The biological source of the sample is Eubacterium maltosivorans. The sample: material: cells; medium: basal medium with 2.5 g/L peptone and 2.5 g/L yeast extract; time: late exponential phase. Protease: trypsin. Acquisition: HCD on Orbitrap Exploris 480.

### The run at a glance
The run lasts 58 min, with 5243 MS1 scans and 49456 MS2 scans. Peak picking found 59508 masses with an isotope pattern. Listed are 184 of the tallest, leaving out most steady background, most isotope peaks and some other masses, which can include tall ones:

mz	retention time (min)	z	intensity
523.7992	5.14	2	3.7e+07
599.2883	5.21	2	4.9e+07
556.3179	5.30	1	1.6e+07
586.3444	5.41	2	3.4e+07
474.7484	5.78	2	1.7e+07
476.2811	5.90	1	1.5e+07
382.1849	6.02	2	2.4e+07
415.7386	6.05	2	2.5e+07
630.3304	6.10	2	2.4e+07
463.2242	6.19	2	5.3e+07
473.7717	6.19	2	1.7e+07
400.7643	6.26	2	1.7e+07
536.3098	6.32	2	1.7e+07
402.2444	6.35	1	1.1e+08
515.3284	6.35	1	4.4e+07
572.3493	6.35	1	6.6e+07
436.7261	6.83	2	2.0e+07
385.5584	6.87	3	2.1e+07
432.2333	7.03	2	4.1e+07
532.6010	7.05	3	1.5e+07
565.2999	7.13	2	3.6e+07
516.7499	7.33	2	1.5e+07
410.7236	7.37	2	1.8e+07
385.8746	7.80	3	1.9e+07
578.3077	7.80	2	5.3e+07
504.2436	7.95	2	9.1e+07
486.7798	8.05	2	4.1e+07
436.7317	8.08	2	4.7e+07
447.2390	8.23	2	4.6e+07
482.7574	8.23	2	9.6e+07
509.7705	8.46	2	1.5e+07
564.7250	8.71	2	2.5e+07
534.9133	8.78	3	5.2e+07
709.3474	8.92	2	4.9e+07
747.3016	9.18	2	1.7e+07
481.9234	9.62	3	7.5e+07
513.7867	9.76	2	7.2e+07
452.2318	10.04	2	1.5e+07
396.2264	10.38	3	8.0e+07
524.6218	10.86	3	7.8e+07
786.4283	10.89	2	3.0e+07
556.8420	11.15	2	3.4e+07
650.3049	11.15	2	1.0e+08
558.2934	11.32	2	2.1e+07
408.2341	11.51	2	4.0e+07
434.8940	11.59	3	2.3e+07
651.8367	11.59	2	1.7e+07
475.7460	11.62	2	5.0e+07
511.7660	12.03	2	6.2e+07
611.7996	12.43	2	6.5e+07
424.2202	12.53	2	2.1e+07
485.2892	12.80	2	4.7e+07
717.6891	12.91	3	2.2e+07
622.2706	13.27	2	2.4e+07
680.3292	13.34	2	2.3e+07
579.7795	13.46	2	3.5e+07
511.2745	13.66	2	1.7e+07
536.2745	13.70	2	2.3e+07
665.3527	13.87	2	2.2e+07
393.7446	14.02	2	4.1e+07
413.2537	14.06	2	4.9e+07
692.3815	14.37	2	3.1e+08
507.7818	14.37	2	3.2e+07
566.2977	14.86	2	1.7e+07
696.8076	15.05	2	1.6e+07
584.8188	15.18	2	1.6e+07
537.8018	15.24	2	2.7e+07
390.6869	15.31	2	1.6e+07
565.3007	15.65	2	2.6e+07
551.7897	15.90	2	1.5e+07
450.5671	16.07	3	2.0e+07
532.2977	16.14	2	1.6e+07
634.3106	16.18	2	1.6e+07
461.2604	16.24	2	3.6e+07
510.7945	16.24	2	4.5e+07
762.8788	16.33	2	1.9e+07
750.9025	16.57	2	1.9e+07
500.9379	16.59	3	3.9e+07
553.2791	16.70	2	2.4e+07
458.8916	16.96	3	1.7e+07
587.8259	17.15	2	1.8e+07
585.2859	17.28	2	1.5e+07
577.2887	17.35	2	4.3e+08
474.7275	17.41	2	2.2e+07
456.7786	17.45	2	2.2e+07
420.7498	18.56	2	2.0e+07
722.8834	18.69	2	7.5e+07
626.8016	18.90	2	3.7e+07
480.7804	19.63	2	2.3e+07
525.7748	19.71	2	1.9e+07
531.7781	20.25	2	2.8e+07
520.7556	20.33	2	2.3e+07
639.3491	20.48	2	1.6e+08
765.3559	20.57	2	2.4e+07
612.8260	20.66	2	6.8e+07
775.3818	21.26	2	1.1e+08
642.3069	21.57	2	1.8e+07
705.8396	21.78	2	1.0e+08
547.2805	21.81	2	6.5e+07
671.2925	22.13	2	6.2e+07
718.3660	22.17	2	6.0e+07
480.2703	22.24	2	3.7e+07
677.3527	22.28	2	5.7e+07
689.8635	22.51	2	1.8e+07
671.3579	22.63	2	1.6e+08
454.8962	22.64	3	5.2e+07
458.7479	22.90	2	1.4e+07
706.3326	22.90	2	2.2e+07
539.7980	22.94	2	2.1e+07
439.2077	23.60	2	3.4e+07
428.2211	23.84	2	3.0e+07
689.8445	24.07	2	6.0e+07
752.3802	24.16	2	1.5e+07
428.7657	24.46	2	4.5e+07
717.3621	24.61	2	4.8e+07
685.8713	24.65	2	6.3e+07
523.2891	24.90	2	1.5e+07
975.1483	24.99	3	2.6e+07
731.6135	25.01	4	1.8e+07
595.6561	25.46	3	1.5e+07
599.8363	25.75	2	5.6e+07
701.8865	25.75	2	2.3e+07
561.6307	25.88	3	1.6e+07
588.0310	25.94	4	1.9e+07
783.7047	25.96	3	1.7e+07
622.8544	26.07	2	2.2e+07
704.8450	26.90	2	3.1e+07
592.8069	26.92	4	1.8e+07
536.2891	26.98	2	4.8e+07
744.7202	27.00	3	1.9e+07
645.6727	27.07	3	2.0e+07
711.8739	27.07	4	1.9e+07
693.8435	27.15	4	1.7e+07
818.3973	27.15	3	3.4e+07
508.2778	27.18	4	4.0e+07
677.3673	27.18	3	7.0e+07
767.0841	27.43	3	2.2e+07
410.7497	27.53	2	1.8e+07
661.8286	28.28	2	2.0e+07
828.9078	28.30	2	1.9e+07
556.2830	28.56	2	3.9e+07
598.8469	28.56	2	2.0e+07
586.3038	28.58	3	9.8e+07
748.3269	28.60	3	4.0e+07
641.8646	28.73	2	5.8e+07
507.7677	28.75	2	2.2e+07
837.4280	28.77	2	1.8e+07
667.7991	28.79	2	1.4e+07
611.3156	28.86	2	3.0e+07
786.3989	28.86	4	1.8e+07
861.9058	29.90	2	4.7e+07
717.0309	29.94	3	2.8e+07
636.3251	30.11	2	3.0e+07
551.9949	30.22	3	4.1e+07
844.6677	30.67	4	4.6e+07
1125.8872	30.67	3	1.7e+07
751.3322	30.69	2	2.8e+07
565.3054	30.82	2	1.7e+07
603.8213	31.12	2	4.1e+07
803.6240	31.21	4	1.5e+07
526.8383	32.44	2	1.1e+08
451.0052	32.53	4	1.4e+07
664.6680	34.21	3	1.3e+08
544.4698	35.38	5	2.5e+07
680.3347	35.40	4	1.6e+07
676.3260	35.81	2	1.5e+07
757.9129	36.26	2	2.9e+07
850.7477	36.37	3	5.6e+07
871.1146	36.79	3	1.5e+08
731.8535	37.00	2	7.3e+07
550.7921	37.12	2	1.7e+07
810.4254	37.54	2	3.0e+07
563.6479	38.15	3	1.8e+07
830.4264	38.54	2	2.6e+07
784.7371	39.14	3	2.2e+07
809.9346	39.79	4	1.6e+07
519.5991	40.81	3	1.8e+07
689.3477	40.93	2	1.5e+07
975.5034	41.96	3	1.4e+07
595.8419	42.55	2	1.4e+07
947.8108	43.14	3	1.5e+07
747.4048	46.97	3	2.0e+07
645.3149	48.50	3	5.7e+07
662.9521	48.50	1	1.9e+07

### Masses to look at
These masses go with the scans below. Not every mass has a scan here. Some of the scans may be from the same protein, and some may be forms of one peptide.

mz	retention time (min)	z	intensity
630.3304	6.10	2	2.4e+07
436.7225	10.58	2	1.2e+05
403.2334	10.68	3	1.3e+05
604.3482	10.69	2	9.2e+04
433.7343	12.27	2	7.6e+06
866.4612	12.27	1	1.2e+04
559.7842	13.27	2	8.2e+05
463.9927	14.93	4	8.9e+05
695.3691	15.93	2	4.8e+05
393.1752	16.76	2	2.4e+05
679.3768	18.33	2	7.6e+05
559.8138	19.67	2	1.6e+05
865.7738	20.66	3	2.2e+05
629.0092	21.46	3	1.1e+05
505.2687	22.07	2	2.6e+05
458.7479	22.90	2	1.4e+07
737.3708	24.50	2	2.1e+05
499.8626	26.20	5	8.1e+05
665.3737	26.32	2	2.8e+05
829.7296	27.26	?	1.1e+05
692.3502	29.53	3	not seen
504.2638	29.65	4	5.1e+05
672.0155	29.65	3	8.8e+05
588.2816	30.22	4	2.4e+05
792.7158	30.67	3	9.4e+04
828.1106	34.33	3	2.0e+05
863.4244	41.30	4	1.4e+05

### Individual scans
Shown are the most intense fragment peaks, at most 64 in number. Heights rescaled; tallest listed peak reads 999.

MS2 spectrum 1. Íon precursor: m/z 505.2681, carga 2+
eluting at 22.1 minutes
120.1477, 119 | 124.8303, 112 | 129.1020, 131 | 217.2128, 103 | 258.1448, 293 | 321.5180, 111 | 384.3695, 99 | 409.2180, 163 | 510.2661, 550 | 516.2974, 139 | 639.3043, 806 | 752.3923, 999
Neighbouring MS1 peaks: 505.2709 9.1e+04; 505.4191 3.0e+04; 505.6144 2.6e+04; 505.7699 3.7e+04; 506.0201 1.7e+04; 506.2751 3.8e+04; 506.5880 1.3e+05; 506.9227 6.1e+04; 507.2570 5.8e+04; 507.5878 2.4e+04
Sequence: SGILETSFR (99%)
Source protein: Ketol-acid reductoisomerase (NADP(+)) (ilvC, A0A4P9C686)
Peak labels: 752.3923 (y6); 639.3043 (y5); 510.2661 (y4); 258.1448 (b3); 409.2180 (y3)

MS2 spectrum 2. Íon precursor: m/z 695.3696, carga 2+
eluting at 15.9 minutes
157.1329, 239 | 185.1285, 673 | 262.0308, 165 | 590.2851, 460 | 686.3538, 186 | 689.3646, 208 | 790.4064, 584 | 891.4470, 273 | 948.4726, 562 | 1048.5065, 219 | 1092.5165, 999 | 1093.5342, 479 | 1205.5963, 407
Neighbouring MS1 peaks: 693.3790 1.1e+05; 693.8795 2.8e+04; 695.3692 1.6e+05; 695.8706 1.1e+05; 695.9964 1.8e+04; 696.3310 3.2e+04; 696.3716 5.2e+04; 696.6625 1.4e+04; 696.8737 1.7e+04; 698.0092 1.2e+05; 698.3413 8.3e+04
Sequence: IALGSGTTVSDVNR (99%)
Source protein: Signal recognition particle protein (ffh, A0A4P9CEZ4)
Peak labels: 1092.5165 (y11); 185.1285 (b2); 790.4064 (y7); 948.4726 (y9); 590.2851 (y5); 1205.5963 (y12); 891.4470 (y8); 157.1329 (a2); 689.3646 (y6); 686.3538 (precursor-H2O^2+)

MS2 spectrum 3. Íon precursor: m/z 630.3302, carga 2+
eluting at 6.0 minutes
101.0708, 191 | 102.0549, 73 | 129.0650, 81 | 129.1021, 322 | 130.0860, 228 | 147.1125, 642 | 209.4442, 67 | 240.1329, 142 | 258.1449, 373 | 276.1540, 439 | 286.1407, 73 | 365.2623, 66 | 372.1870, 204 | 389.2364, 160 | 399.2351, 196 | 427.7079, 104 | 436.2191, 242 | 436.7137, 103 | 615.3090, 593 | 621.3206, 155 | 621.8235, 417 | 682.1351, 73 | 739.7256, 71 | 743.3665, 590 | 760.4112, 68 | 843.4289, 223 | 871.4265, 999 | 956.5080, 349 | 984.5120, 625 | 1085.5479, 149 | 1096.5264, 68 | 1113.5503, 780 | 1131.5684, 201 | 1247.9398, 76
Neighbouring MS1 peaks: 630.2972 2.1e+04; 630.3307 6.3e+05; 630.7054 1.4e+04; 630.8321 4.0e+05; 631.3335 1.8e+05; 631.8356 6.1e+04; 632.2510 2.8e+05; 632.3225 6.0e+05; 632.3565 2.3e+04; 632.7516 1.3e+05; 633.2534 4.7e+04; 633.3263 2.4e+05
Sequence: RIESEQQLEK (99%)
Source protein: Ketol-acid reductoisomerase (NADP(+)) (ilvC, A0A4P9C686)
Peak labels: 871.4265 (b7); 1113.5503 (b9); 147.1125 (y1); 984.5120 (b8); 615.3090 (b5); 743.3665 (b6); 276.1540 (y2); 621.8235 (precursor-NH3^2+); 258.1449 (y2-H2O); 956.5080 (a8); 129.1021 (y1-H2O); 436.2191 (b7^2+); 130.0860 (y1-NH3); 843.4289 (a7); 372.1870 (b6^2+); 399.2351 (b3); 101.0708 (imm Q); 389.2364 (y3); 621.3206 (precursor-H2O^2+); 1085.5479 (y9-H2O); 427.7079 (b7-NH3^2+); 102.0549 (imm E); 1096.5264 (b9-NH3)

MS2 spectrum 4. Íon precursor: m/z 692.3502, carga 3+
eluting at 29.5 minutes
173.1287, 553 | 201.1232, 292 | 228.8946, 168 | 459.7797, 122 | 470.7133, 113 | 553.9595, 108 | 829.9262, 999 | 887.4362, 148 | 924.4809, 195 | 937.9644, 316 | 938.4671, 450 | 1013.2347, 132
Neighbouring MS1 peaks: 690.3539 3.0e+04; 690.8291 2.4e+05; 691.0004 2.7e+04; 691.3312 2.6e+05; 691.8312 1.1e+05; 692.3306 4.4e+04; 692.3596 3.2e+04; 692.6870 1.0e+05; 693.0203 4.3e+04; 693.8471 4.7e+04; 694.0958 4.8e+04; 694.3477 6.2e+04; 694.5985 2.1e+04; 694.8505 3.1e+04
Sequence: TVTDPLLGDEAFGRDELAR (60%)
Source protein: DUF3578 domain-containing protein (CPZ25_008695, A0A4P9C9I9), if the peptide is right
Peak labels: 829.9262 (y15^2+); 173.1287 (a2); 938.4671 (y17^2+ 13C); 937.9644 (y17^2+); 201.1232 (b2); 887.4362 (y16^2+)

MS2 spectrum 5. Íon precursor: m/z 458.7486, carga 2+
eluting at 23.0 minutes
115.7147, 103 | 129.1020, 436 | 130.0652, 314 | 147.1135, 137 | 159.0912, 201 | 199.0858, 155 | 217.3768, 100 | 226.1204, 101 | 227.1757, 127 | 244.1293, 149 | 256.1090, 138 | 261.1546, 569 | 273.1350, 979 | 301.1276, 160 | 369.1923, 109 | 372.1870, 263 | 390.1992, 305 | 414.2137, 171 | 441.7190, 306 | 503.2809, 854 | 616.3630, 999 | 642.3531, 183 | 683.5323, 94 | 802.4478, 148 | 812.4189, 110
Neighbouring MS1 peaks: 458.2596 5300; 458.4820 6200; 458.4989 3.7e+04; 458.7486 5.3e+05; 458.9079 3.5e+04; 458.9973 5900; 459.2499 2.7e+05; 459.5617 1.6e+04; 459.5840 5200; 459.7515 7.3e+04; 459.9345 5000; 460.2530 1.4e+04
Sequence: NWLLENK (99%)
Source protein: Ketol-acid reductoisomerase (NADP(+)) (ilvC, A0A4P9C686)
Peak labels: 616.3630 (y5); 273.1350 (a2); 503.2809 (y4); 261.1546 (y2); 129.1020 (y1-H2O); 390.1992 (y3); 372.1870 (y3-H2O); 159.0912 (imm W); 414.2137 (b3); 301.1276 (b2); 244.1293 (y2-NH3); 802.4478 (y6); 147.1135 (y1); 227.1757 (internal LL)

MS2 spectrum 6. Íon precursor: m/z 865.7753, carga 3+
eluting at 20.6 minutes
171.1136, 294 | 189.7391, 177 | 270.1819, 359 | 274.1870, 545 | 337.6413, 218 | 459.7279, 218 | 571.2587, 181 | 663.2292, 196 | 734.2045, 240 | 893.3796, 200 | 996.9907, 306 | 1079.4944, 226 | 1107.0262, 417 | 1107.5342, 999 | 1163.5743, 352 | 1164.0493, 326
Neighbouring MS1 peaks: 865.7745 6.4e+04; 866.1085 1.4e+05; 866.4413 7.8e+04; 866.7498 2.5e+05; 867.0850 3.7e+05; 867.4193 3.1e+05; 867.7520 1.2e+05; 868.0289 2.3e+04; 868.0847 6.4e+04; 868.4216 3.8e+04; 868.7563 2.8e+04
Sequence: VAVIGYGSQGHAHALNMKESGVDVR (60%)
Source protein: Ketol-acid reductoisomerase (NADP(+)) (ilvC, A0A4P9C686), if the peptide is right
Peak labels: 1107.5342 (y21^2+ 13C); 274.1870 (y2); 1107.0262 (y21^2+); 270.1819 (b3); 1163.5743 (y22^2+); 996.9907 (y19^2+); 171.1136 (b2)

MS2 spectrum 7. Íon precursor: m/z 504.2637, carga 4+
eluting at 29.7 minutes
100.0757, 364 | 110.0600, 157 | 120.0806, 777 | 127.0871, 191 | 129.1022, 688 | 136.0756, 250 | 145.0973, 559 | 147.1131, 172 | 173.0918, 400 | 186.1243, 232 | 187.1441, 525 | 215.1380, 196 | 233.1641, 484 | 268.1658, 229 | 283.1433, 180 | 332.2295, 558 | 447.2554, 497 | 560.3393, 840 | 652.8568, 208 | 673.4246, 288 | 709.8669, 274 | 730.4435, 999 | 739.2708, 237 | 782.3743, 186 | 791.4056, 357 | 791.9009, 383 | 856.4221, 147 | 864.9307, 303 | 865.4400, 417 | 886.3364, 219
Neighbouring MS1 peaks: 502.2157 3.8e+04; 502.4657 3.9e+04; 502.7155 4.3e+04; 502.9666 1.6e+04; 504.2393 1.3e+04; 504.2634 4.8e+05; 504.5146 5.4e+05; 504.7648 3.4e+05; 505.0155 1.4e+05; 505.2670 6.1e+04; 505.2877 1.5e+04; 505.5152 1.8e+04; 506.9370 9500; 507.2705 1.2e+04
Sequence: ATLFYDKDCNLGLLDGKK (99%)
Source protein: Ketol-acid reductoisomerase (NADP(+)) (ilvC, A0A4P9C686)
Peak labels: 730.4435 (y7); 560.3393 (y5); 120.0806 (imm F); 129.1022 (y1-H2O); 145.0973 (a2); 332.2295 (y3); 187.1441 (internal TL-CO); 447.2554 (y4); 865.4400 (y15^2+ 13C); 173.0918 (b2); 791.9009 (y14^2+ 13C); 791.4056 (y14^2+); 864.9307 (y15^2+); 673.4246 (y6); 709.8669 (y13^2+); 136.0756 (imm Y); 186.1243 (internal GK); 268.1658 (b3-H2O); 215.1380 (internal TL); 147.1131 (y1); 856.4221 (y15-NH3^2+)

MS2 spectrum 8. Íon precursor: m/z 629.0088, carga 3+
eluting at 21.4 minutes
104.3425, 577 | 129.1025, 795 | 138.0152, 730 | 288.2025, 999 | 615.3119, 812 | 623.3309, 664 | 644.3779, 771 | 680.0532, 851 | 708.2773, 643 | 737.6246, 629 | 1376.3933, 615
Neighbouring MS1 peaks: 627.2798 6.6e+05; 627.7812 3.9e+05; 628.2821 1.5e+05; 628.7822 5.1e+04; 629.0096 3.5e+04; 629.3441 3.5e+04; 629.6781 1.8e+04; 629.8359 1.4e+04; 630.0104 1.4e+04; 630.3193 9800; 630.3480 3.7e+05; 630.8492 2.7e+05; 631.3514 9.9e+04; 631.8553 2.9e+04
Sequence: RIESEQQLEKVGAELR (60%)
Source protein: Ketol-acid reductoisomerase (NADP(+)) (ilvC, A0A4P9C686), if the peptide is right
Peak labels: 288.2025 (y2); 615.3119 (b5); 644.3779 (y6); 623.3309 (precursor-NH3^3+)

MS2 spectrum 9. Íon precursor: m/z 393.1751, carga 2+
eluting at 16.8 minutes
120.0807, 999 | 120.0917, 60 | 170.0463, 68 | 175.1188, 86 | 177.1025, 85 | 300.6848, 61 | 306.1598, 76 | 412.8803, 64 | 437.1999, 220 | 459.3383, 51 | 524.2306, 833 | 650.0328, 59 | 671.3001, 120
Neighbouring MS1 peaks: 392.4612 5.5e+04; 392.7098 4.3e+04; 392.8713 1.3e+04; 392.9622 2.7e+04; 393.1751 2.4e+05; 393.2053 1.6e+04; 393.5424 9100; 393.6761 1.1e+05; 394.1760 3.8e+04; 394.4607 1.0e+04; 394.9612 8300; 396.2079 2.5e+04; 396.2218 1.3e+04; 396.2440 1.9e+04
Sequence: GGFSMMR (99%)
Source protein: Ketol-acid reductoisomerase (NADP(+)) (ilvC, A0A4P9C686)
Peak labels: 120.0807 (imm F); 524.2306 (y4); 437.1999 (y3); 671.3001 (y5); 175.1188 (y1); 306.1598 (y2)

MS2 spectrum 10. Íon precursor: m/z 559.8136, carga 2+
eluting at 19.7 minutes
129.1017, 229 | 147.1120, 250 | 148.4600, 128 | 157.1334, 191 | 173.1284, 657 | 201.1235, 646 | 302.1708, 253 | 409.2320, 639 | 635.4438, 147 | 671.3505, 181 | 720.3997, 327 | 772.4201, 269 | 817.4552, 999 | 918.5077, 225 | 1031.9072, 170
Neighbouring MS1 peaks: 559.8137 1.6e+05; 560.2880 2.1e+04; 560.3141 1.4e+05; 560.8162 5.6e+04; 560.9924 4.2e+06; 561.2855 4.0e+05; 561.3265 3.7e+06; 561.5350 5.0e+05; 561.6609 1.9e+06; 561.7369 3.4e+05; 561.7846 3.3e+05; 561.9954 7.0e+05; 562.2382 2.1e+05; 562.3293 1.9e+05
Sequence: SLTPGQQFIK (90%)
Source protein: Signal recognition particle protein (ffh, A0A4P9CEZ4)
Peak labels: 817.4552 (y7); 173.1284 (a2); 201.1235 (b2); 409.2320 (y7^2+); 720.3997 (y6); 302.1708 (b3); 147.1120 (y1); 129.1017 (y1-H2O); 918.5077 (y8); 671.3505 (internal PGQQFI)

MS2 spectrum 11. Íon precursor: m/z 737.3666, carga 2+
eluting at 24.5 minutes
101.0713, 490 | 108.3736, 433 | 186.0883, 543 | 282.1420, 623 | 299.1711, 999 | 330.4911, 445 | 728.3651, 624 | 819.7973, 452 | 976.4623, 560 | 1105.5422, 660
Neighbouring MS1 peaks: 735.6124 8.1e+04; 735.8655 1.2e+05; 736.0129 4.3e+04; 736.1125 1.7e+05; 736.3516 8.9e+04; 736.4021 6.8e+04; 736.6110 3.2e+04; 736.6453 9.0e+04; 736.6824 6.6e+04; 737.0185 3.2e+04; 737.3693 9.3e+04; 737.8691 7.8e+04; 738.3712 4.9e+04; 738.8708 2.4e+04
Sequence: QGLAGAGEWSELQK (60%)
Source protein: Class I SAM-dependent methyltransferase (CPZ25_002195, A0A4P9C673), if the peptide is right
Peak labels: 299.1711 (b3); 728.3651 (precursor-H2O^2+); 282.1420 (b3-NH3); 976.4623 (y8); 186.0883 (b2); 101.0713 (a1)

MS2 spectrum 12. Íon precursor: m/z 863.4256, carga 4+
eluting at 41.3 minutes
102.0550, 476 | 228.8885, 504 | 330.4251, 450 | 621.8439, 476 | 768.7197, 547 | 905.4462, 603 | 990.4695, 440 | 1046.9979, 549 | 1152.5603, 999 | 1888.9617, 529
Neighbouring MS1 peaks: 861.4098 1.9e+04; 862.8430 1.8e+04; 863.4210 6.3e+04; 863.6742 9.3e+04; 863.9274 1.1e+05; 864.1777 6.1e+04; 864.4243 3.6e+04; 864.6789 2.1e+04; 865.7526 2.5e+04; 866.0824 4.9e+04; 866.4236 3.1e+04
Sequence: QAQIYATEIEPNLEDGNYLAFAHGFNIHFK (60%)
Source protein: Ketol-acid reductoisomerase (NADP(+)) (ilvC, A0A4P9C686), if the peptide is right
Peak labels: 1152.5603 (y20^2+); 905.4462 (b8); 1046.9979 (y18^2+); 768.7197 (y20^3+); 102.0550 (imm E); 990.4695 (y17^2+)

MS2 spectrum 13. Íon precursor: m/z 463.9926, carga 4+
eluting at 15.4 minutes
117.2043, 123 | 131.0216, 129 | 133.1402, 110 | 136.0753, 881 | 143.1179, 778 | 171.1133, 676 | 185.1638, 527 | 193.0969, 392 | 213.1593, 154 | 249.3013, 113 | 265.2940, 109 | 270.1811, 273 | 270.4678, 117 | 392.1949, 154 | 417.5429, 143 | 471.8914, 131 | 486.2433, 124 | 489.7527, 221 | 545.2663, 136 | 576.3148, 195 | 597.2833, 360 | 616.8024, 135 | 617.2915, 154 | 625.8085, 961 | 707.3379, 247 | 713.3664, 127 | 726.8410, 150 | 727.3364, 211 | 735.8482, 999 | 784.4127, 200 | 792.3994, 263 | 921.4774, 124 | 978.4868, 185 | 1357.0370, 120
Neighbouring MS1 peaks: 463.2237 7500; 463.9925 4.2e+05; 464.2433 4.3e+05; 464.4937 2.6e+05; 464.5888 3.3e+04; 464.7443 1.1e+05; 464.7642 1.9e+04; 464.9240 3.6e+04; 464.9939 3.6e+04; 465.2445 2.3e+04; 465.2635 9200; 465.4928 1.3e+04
Sequence: VAVIGYGSQGHAHALNMK (99%)
Source protein: Ketol-acid reductoisomerase (NADP(+)) (ilvC, A0A4P9C686)
Peak labels: 735.8482 (y14^2+); 625.8085 (y12^2+); 136.0753 (imm Y); 143.1179 (a2); 171.1133 (b2); 185.1638 (internal VI-CO); 270.1811 (b3); 792.3994 (y15^2+); 707.3379 (y13^2+); 489.7527 (y9^2+); 727.3364 (y14-NH3^2+); 784.4127 (y7); 576.3148 (y5); 978.4868 (y9); 392.1949 (y3); 617.2915 (y12-NH3^2+); 213.1593 (internal VI); 726.8410 (y14-H2O^2+); 417.5429 (y12^3+); 545.2663 (y10-NH3^2+); 616.8024 (y12-H2O^2+); 471.8914 (y13^3+); 713.3664 (y6); 921.4774 (y8)

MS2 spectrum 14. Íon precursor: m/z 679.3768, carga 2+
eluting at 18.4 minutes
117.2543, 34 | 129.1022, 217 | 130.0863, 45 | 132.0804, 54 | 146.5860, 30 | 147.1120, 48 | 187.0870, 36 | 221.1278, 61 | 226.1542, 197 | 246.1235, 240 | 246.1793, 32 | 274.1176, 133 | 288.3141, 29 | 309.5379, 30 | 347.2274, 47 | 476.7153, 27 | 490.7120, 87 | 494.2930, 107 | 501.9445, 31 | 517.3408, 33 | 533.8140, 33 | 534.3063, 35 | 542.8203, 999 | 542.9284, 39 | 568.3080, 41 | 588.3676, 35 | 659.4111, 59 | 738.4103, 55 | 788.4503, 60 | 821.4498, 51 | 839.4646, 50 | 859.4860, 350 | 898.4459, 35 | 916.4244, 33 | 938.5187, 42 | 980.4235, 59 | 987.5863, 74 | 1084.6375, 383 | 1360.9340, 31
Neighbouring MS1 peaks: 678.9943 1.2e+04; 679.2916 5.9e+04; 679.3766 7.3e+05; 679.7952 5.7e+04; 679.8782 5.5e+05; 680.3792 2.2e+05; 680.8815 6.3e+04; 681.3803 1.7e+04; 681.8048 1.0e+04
Sequence: SWPKAEAAGLTVK (99%)
Source protein: Ketol-acid reductoisomerase (NADP(+)) (ilvC, A0A4P9C686)
Peak labels: 542.8203 (y11^2+); 1084.6375 (y11); 859.4860 (y9); 246.1235 (a2); 129.1022 (y1-H2O); 226.1542 (internal PK); 274.1176 (b2); 494.2930 (y10^2+); 987.5863 (y10); 788.4503 (y8); 659.4111 (y7); 147.1120 (y1); 347.2274 (y3); 130.0863 (y1-NH3); 568.3080 (internal PKAEAA); 534.3063 (y11-NH3^2+); 898.4459 (b9); 588.3676 (y6); 533.8140 (y11-H2O^2+); 517.3408 (y5); 246.1793 (y2)

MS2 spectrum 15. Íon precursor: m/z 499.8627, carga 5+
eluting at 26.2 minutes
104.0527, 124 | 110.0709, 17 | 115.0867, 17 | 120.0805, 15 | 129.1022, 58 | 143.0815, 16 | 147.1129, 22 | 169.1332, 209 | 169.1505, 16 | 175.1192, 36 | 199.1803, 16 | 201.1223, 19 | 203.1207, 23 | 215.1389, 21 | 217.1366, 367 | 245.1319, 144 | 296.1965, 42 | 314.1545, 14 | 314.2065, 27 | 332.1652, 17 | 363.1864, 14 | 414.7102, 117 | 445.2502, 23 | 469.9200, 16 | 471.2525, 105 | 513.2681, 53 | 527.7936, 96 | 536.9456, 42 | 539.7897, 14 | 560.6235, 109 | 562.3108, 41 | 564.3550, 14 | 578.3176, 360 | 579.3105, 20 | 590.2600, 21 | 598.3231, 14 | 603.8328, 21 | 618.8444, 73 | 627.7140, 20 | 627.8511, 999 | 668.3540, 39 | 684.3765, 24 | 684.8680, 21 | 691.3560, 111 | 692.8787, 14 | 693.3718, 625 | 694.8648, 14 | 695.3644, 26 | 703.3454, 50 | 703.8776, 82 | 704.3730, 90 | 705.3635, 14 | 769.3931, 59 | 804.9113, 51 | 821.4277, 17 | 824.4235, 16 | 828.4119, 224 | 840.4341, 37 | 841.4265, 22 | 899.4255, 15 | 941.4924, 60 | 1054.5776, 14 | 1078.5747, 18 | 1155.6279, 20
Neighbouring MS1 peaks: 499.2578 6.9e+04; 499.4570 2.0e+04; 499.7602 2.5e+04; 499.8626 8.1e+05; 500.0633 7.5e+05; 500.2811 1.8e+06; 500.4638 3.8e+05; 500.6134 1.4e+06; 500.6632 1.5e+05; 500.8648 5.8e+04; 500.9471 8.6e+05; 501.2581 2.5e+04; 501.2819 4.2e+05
Sequence: none found
Several fragments fit a peptide of similar m/z: IMVTLLHEMQKR/3 at m/z 500.28, with 175.1192 (y1); 245.1319 (b2); 445.2502 (b4); 562.3108 (y4); 691.3560 (y5); 828.4119 (y6); 941.4924 (y7); 1054.5776 (y8); 1155.6279 (y9)

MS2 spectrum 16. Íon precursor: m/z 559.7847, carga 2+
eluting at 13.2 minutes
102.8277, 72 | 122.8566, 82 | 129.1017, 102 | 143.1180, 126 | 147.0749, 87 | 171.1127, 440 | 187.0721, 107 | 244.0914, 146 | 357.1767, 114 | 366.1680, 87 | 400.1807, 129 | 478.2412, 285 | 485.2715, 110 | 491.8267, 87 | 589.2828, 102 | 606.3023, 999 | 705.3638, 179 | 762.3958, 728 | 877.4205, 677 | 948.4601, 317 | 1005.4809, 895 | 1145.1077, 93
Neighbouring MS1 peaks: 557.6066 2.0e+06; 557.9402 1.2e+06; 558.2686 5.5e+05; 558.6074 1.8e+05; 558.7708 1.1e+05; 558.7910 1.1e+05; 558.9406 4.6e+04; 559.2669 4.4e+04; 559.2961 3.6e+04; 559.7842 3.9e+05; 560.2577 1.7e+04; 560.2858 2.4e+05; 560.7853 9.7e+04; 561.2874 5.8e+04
Sequence: LGADGVQMATR (99%)
Source protein: Probable nitronate monooxygenase (CPZ25_001345, A0A4P9C3W6)
Peak labels: 606.3023 (y5); 1005.4809 (y10); 762.3958 (y7); 877.4205 (y8); 171.1127 (b2); 948.4601 (y9); 478.2412 (y4); 705.3638 (y6); 244.0914 (internal GAD); 400.1807 (internal DGVQ); 143.1180 (a2); 357.1767 (b4); 187.0721 (internal AD); 589.2828 (y5-NH3)

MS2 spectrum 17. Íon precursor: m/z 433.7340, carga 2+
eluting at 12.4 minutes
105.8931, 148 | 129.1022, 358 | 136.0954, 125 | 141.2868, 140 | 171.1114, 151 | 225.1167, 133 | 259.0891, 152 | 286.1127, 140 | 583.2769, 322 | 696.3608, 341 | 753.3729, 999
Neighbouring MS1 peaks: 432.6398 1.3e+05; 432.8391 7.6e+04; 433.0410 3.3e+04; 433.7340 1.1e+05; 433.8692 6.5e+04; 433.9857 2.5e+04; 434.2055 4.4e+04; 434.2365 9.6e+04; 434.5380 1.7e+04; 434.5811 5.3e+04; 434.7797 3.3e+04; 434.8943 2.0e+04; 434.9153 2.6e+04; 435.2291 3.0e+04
Sequence: IGLYEGSK (90%)
Source protein: Ketol-acid reductoisomerase (NADP(+)) (ilvC, A0A4P9C686)
Peak labels: 753.3729 (y7); 129.1022 (y1-H2O); 696.3608 (y6); 583.2769 (y5); 171.1114 (b2)

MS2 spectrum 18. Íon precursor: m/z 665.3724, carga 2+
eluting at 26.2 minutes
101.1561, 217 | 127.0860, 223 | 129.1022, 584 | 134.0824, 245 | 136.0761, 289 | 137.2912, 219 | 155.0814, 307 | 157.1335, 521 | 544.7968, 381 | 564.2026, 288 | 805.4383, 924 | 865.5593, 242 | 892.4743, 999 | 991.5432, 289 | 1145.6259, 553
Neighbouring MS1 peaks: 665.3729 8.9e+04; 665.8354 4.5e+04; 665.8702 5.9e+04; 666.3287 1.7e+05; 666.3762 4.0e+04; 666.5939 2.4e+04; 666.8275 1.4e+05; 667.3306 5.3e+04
Sequence: AIGPVSPDTVFVK (90%)
Source protein: 4-hydroxythreonine-4-phosphate dehydrogenase PdxA (pdxA, A0A4V1GLM2)
Peak labels: 892.4743 (y8); 805.4383 (y7); 129.1022 (y1-H2O); 1145.6259 (y11); 157.1335 (a2); 544.7968 (y10^2+); 155.0814 (internal GP); 991.5432 (y9); 127.0860 (internal GP-CO)

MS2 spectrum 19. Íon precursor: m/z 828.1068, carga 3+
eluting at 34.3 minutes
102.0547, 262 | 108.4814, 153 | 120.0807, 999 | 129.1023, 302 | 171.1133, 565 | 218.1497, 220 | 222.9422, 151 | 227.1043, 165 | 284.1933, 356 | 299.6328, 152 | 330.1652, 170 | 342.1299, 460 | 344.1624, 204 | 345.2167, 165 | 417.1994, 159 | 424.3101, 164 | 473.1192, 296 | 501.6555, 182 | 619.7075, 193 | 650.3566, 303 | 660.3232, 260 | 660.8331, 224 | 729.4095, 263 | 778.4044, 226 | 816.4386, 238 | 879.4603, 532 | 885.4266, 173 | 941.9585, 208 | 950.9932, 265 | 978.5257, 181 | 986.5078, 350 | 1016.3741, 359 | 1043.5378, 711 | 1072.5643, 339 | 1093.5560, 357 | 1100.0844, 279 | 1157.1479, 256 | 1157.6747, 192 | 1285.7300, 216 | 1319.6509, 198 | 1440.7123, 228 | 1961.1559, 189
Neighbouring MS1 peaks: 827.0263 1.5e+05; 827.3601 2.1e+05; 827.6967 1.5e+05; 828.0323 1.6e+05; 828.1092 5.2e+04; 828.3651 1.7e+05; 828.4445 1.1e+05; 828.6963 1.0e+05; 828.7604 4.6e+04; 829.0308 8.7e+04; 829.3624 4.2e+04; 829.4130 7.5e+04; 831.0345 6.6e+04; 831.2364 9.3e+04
Sequence: AVLLNAEEEDIEIVKSPVGFPGR (90%)
Source protein: Probable nitronate monooxygenase (CPZ25_001345, A0A4P9C3W6)
Peak labels: 120.0807 (imm F); 1043.5378 (y19^2+); 171.1133 (b2); 284.1933 (b3); 986.5078 (y18^2+); 1100.0844 (y20^2+); 950.9932 (y17^2+); 729.4095 (y7); 102.0547 (imm E); 816.4386 (y8); 1285.7300 (y12)

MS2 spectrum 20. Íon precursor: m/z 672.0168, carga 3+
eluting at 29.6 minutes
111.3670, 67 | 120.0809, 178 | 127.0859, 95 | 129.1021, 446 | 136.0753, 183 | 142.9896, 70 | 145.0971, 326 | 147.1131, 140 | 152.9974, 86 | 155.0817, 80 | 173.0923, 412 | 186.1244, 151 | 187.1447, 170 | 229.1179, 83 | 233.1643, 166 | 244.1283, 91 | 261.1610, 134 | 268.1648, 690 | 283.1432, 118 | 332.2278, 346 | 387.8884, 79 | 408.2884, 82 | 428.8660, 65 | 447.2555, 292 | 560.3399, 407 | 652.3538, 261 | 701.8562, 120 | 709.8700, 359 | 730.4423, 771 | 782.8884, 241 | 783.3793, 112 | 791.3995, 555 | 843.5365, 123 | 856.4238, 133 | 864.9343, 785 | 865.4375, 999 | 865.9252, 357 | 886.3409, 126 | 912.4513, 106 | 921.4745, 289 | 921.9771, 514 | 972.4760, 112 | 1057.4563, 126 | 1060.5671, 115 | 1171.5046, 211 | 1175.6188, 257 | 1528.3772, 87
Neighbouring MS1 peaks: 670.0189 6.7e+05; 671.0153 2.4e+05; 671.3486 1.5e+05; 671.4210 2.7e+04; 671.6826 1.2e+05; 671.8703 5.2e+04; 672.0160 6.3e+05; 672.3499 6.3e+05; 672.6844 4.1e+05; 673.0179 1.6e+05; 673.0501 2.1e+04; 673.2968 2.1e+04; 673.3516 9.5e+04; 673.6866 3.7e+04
Same neutral mass as scan 7, in a different charge state and at about the same time. The peaks in common include that scan's y1, y3, y4, y5, y7, y13^2+, y14^2+ and y15^2+.
Sequence: ATLFYDKDCNLGLLDGKK (99%)
Source protein: Ketol-acid reductoisomerase (NADP(+)) (ilvC, A0A4P9C686)
Peak labels: 865.4375 (y15^2+ 13C); 864.9343 (y15^2+); 730.4423 (y7); 268.1648 (b3-H2O); 791.3995 (y14^2+); 921.9771 (y16^2+ 13C); 129.1021 (y1-H2O); 173.0923 (b2); 560.3399 (y5); 709.8700 (y13^2+); 332.2278 (y3); 145.0971 (a2); 447.2555 (y4); 921.4745 (y16^2+); 652.3538 (y12^2+); 1175.6188 (y11); 782.8884 (y14-NH3^2+); 1171.5046 (b10); 136.0753 (imm Y); 120.0809 (imm F); 233.1643 (internal LF-CO); 186.1244 (internal GK); 147.1131 (y1); 261.1610 (internal LF); 856.4238 (y15-NH3^2+); 1057.4563 (b9); 843.5365 (y8); 1060.5671 (y10); 244.1283 (internal DK); 229.1179 (internal LD); 155.0817 (b2-H2O)

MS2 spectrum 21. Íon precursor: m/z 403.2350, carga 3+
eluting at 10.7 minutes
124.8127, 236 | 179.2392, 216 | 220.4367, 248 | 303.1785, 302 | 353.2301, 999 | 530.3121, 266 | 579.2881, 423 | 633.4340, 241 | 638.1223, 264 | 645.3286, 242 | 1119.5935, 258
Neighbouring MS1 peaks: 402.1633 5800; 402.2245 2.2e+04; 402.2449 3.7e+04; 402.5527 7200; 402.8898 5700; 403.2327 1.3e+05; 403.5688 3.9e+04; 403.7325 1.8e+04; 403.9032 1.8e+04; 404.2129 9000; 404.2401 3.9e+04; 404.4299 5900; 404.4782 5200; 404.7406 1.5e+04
Sequence: RPVPIDNIQR (90%)
Source protein: Transcriptional repressor NrdR (nrdR, A0A2A5TA09)
Peak labels: 353.2301 (b3); 303.1785 (y2); 530.3121 (y4); 645.3286 (y5)

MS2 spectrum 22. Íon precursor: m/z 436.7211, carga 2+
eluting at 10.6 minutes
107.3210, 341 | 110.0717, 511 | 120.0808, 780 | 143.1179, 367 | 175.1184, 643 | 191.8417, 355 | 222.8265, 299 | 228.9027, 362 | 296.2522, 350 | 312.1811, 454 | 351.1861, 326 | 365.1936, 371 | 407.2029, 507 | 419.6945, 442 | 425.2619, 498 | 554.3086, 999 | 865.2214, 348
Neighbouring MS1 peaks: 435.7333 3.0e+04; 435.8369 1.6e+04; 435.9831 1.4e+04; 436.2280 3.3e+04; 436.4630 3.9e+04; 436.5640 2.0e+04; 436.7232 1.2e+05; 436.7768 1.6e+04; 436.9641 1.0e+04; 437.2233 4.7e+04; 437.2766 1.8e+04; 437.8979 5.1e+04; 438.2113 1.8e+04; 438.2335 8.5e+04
Sequence: NGFELHR (99%)
Source protein: Class I SAM-dependent methyltransferase (CPZ25_002195, A0A4P9C673)
Peak labels: 554.3086 (y4); 120.0808 (imm F); 175.1184 (y1); 110.0717 (imm H); 425.2619 (y3); 312.1811 (y2); 351.1861 (y5^2+)

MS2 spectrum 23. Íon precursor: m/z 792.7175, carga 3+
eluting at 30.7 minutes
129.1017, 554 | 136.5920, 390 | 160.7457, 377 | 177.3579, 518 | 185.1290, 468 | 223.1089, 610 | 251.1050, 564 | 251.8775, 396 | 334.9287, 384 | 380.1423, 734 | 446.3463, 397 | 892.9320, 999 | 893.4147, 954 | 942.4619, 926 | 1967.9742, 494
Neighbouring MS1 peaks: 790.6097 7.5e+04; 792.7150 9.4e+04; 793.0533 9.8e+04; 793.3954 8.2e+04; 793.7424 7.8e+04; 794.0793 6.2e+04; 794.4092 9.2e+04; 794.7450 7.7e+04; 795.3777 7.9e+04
Sequence: SYELVFDVEKGDFEKAGEASR (60%)
Source protein: Anti-sigma regulatory factor (CPZ25_017135, A0A4P9CBF3), if the peptide is right
Peak labels: 892.9320 (y16^2+); 942.4619 (y17^2+); 380.1423 (b3); 223.1089 (a2); 251.1050 (b2)

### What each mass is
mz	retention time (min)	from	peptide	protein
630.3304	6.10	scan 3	RIESEQQLEK	ilvC
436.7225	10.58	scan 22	NGFELHR	Class I SAM-dependent methyltransferase (A0A4P9C673)
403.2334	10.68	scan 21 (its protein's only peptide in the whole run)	RPVPIDNIQR	nrdR (rests on one peptide)
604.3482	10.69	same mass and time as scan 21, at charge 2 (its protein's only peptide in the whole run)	RPVPIDNIQR	nrdR (rests on one peptide)
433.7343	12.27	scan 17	IGLYEGSK	ilvC
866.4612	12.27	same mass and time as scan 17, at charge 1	IGLYEGSK	ilvC
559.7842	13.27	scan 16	LGADGVQMATR	Probable nitronate monooxygenase (A0A4P9C3W6)
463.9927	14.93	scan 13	VAVIGYGSQGHAHALNMK	ilvC
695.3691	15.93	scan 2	IALGSGTTVSDVNR	ffh
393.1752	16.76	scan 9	GGFSMMR	ilvC
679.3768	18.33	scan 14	SWPKAEAAGLTVK	ilvC
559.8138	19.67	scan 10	SLTPGQQFIK	ffh
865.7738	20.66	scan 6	VAVIGYGSQGHAHALNMKESGVDVR (uncertain)	ilvC, if the peptide is right
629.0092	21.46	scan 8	RIESEQQLEKVGAELR (uncertain)	ilvC, if the peptide is right
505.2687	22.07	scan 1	SGILETSFR	ilvC
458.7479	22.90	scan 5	NWLLENK	ilvC
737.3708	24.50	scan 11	QGLAGAGEWSELQK (uncertain)	Class I SAM-dependent methyltransferase (A0A4P9C673), if the peptide is right
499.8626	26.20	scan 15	unknown	-
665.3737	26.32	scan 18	AIGPVSPDTVFVK	pdxA
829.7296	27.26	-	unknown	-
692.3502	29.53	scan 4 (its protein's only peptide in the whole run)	TVTDPLLGDEAFGRDELAR (uncertain)	DUF3578 domain-containing protein (A0A4P9C9I9), if the peptide is right (rests on one peptide)
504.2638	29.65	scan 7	ATLFYDKDCNLGLLDGKK	ilvC
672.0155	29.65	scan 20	ATLFYDKDCNLGLLDGKK	ilvC
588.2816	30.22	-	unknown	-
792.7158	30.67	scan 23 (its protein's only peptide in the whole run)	SYELVFDVEKGDFEKAGEASR (uncertain)	Anti-sigma regulatory factor (A0A4P9CBF3), if the peptide is right (rests on one peptide)
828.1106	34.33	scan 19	AVLLNAEEEDIEIVKSPVGFPGR	Probable nitronate monooxygenase (A0A4P9C3W6)
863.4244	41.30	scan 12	QAQIYATEIEPNLEDGNYLAFAHGFNIHFK (uncertain)	ilvC, if the peptide is right

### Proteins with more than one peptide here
- Scans 1, 3, 5, 7, 9, 13, 14, 17 and 20: 8 peptides of Ketol-acid reductoisomerase (NADP(+)) (ilvC, A0A4P9C686). These scans cover residues 2-37, 45-65, 177-185, 242-248, 290-296 and 307-316 of its 329 residues. Scans 6, 8 and 12 may belong here too.
- Scans 2 and 10: 2 peptides of Signal recognition particle protein (ffh, A0A4P9CEZ4). These scans cover residues 68-77 and 403-416 of its 448 residues.
- Scans 16 and 19: 2 peptides of Probable nitronate monooxygenase (CPZ25_001345, A0A4P9C3W6). These scans cover residues 227-237 and 252-274 of its 361 residues.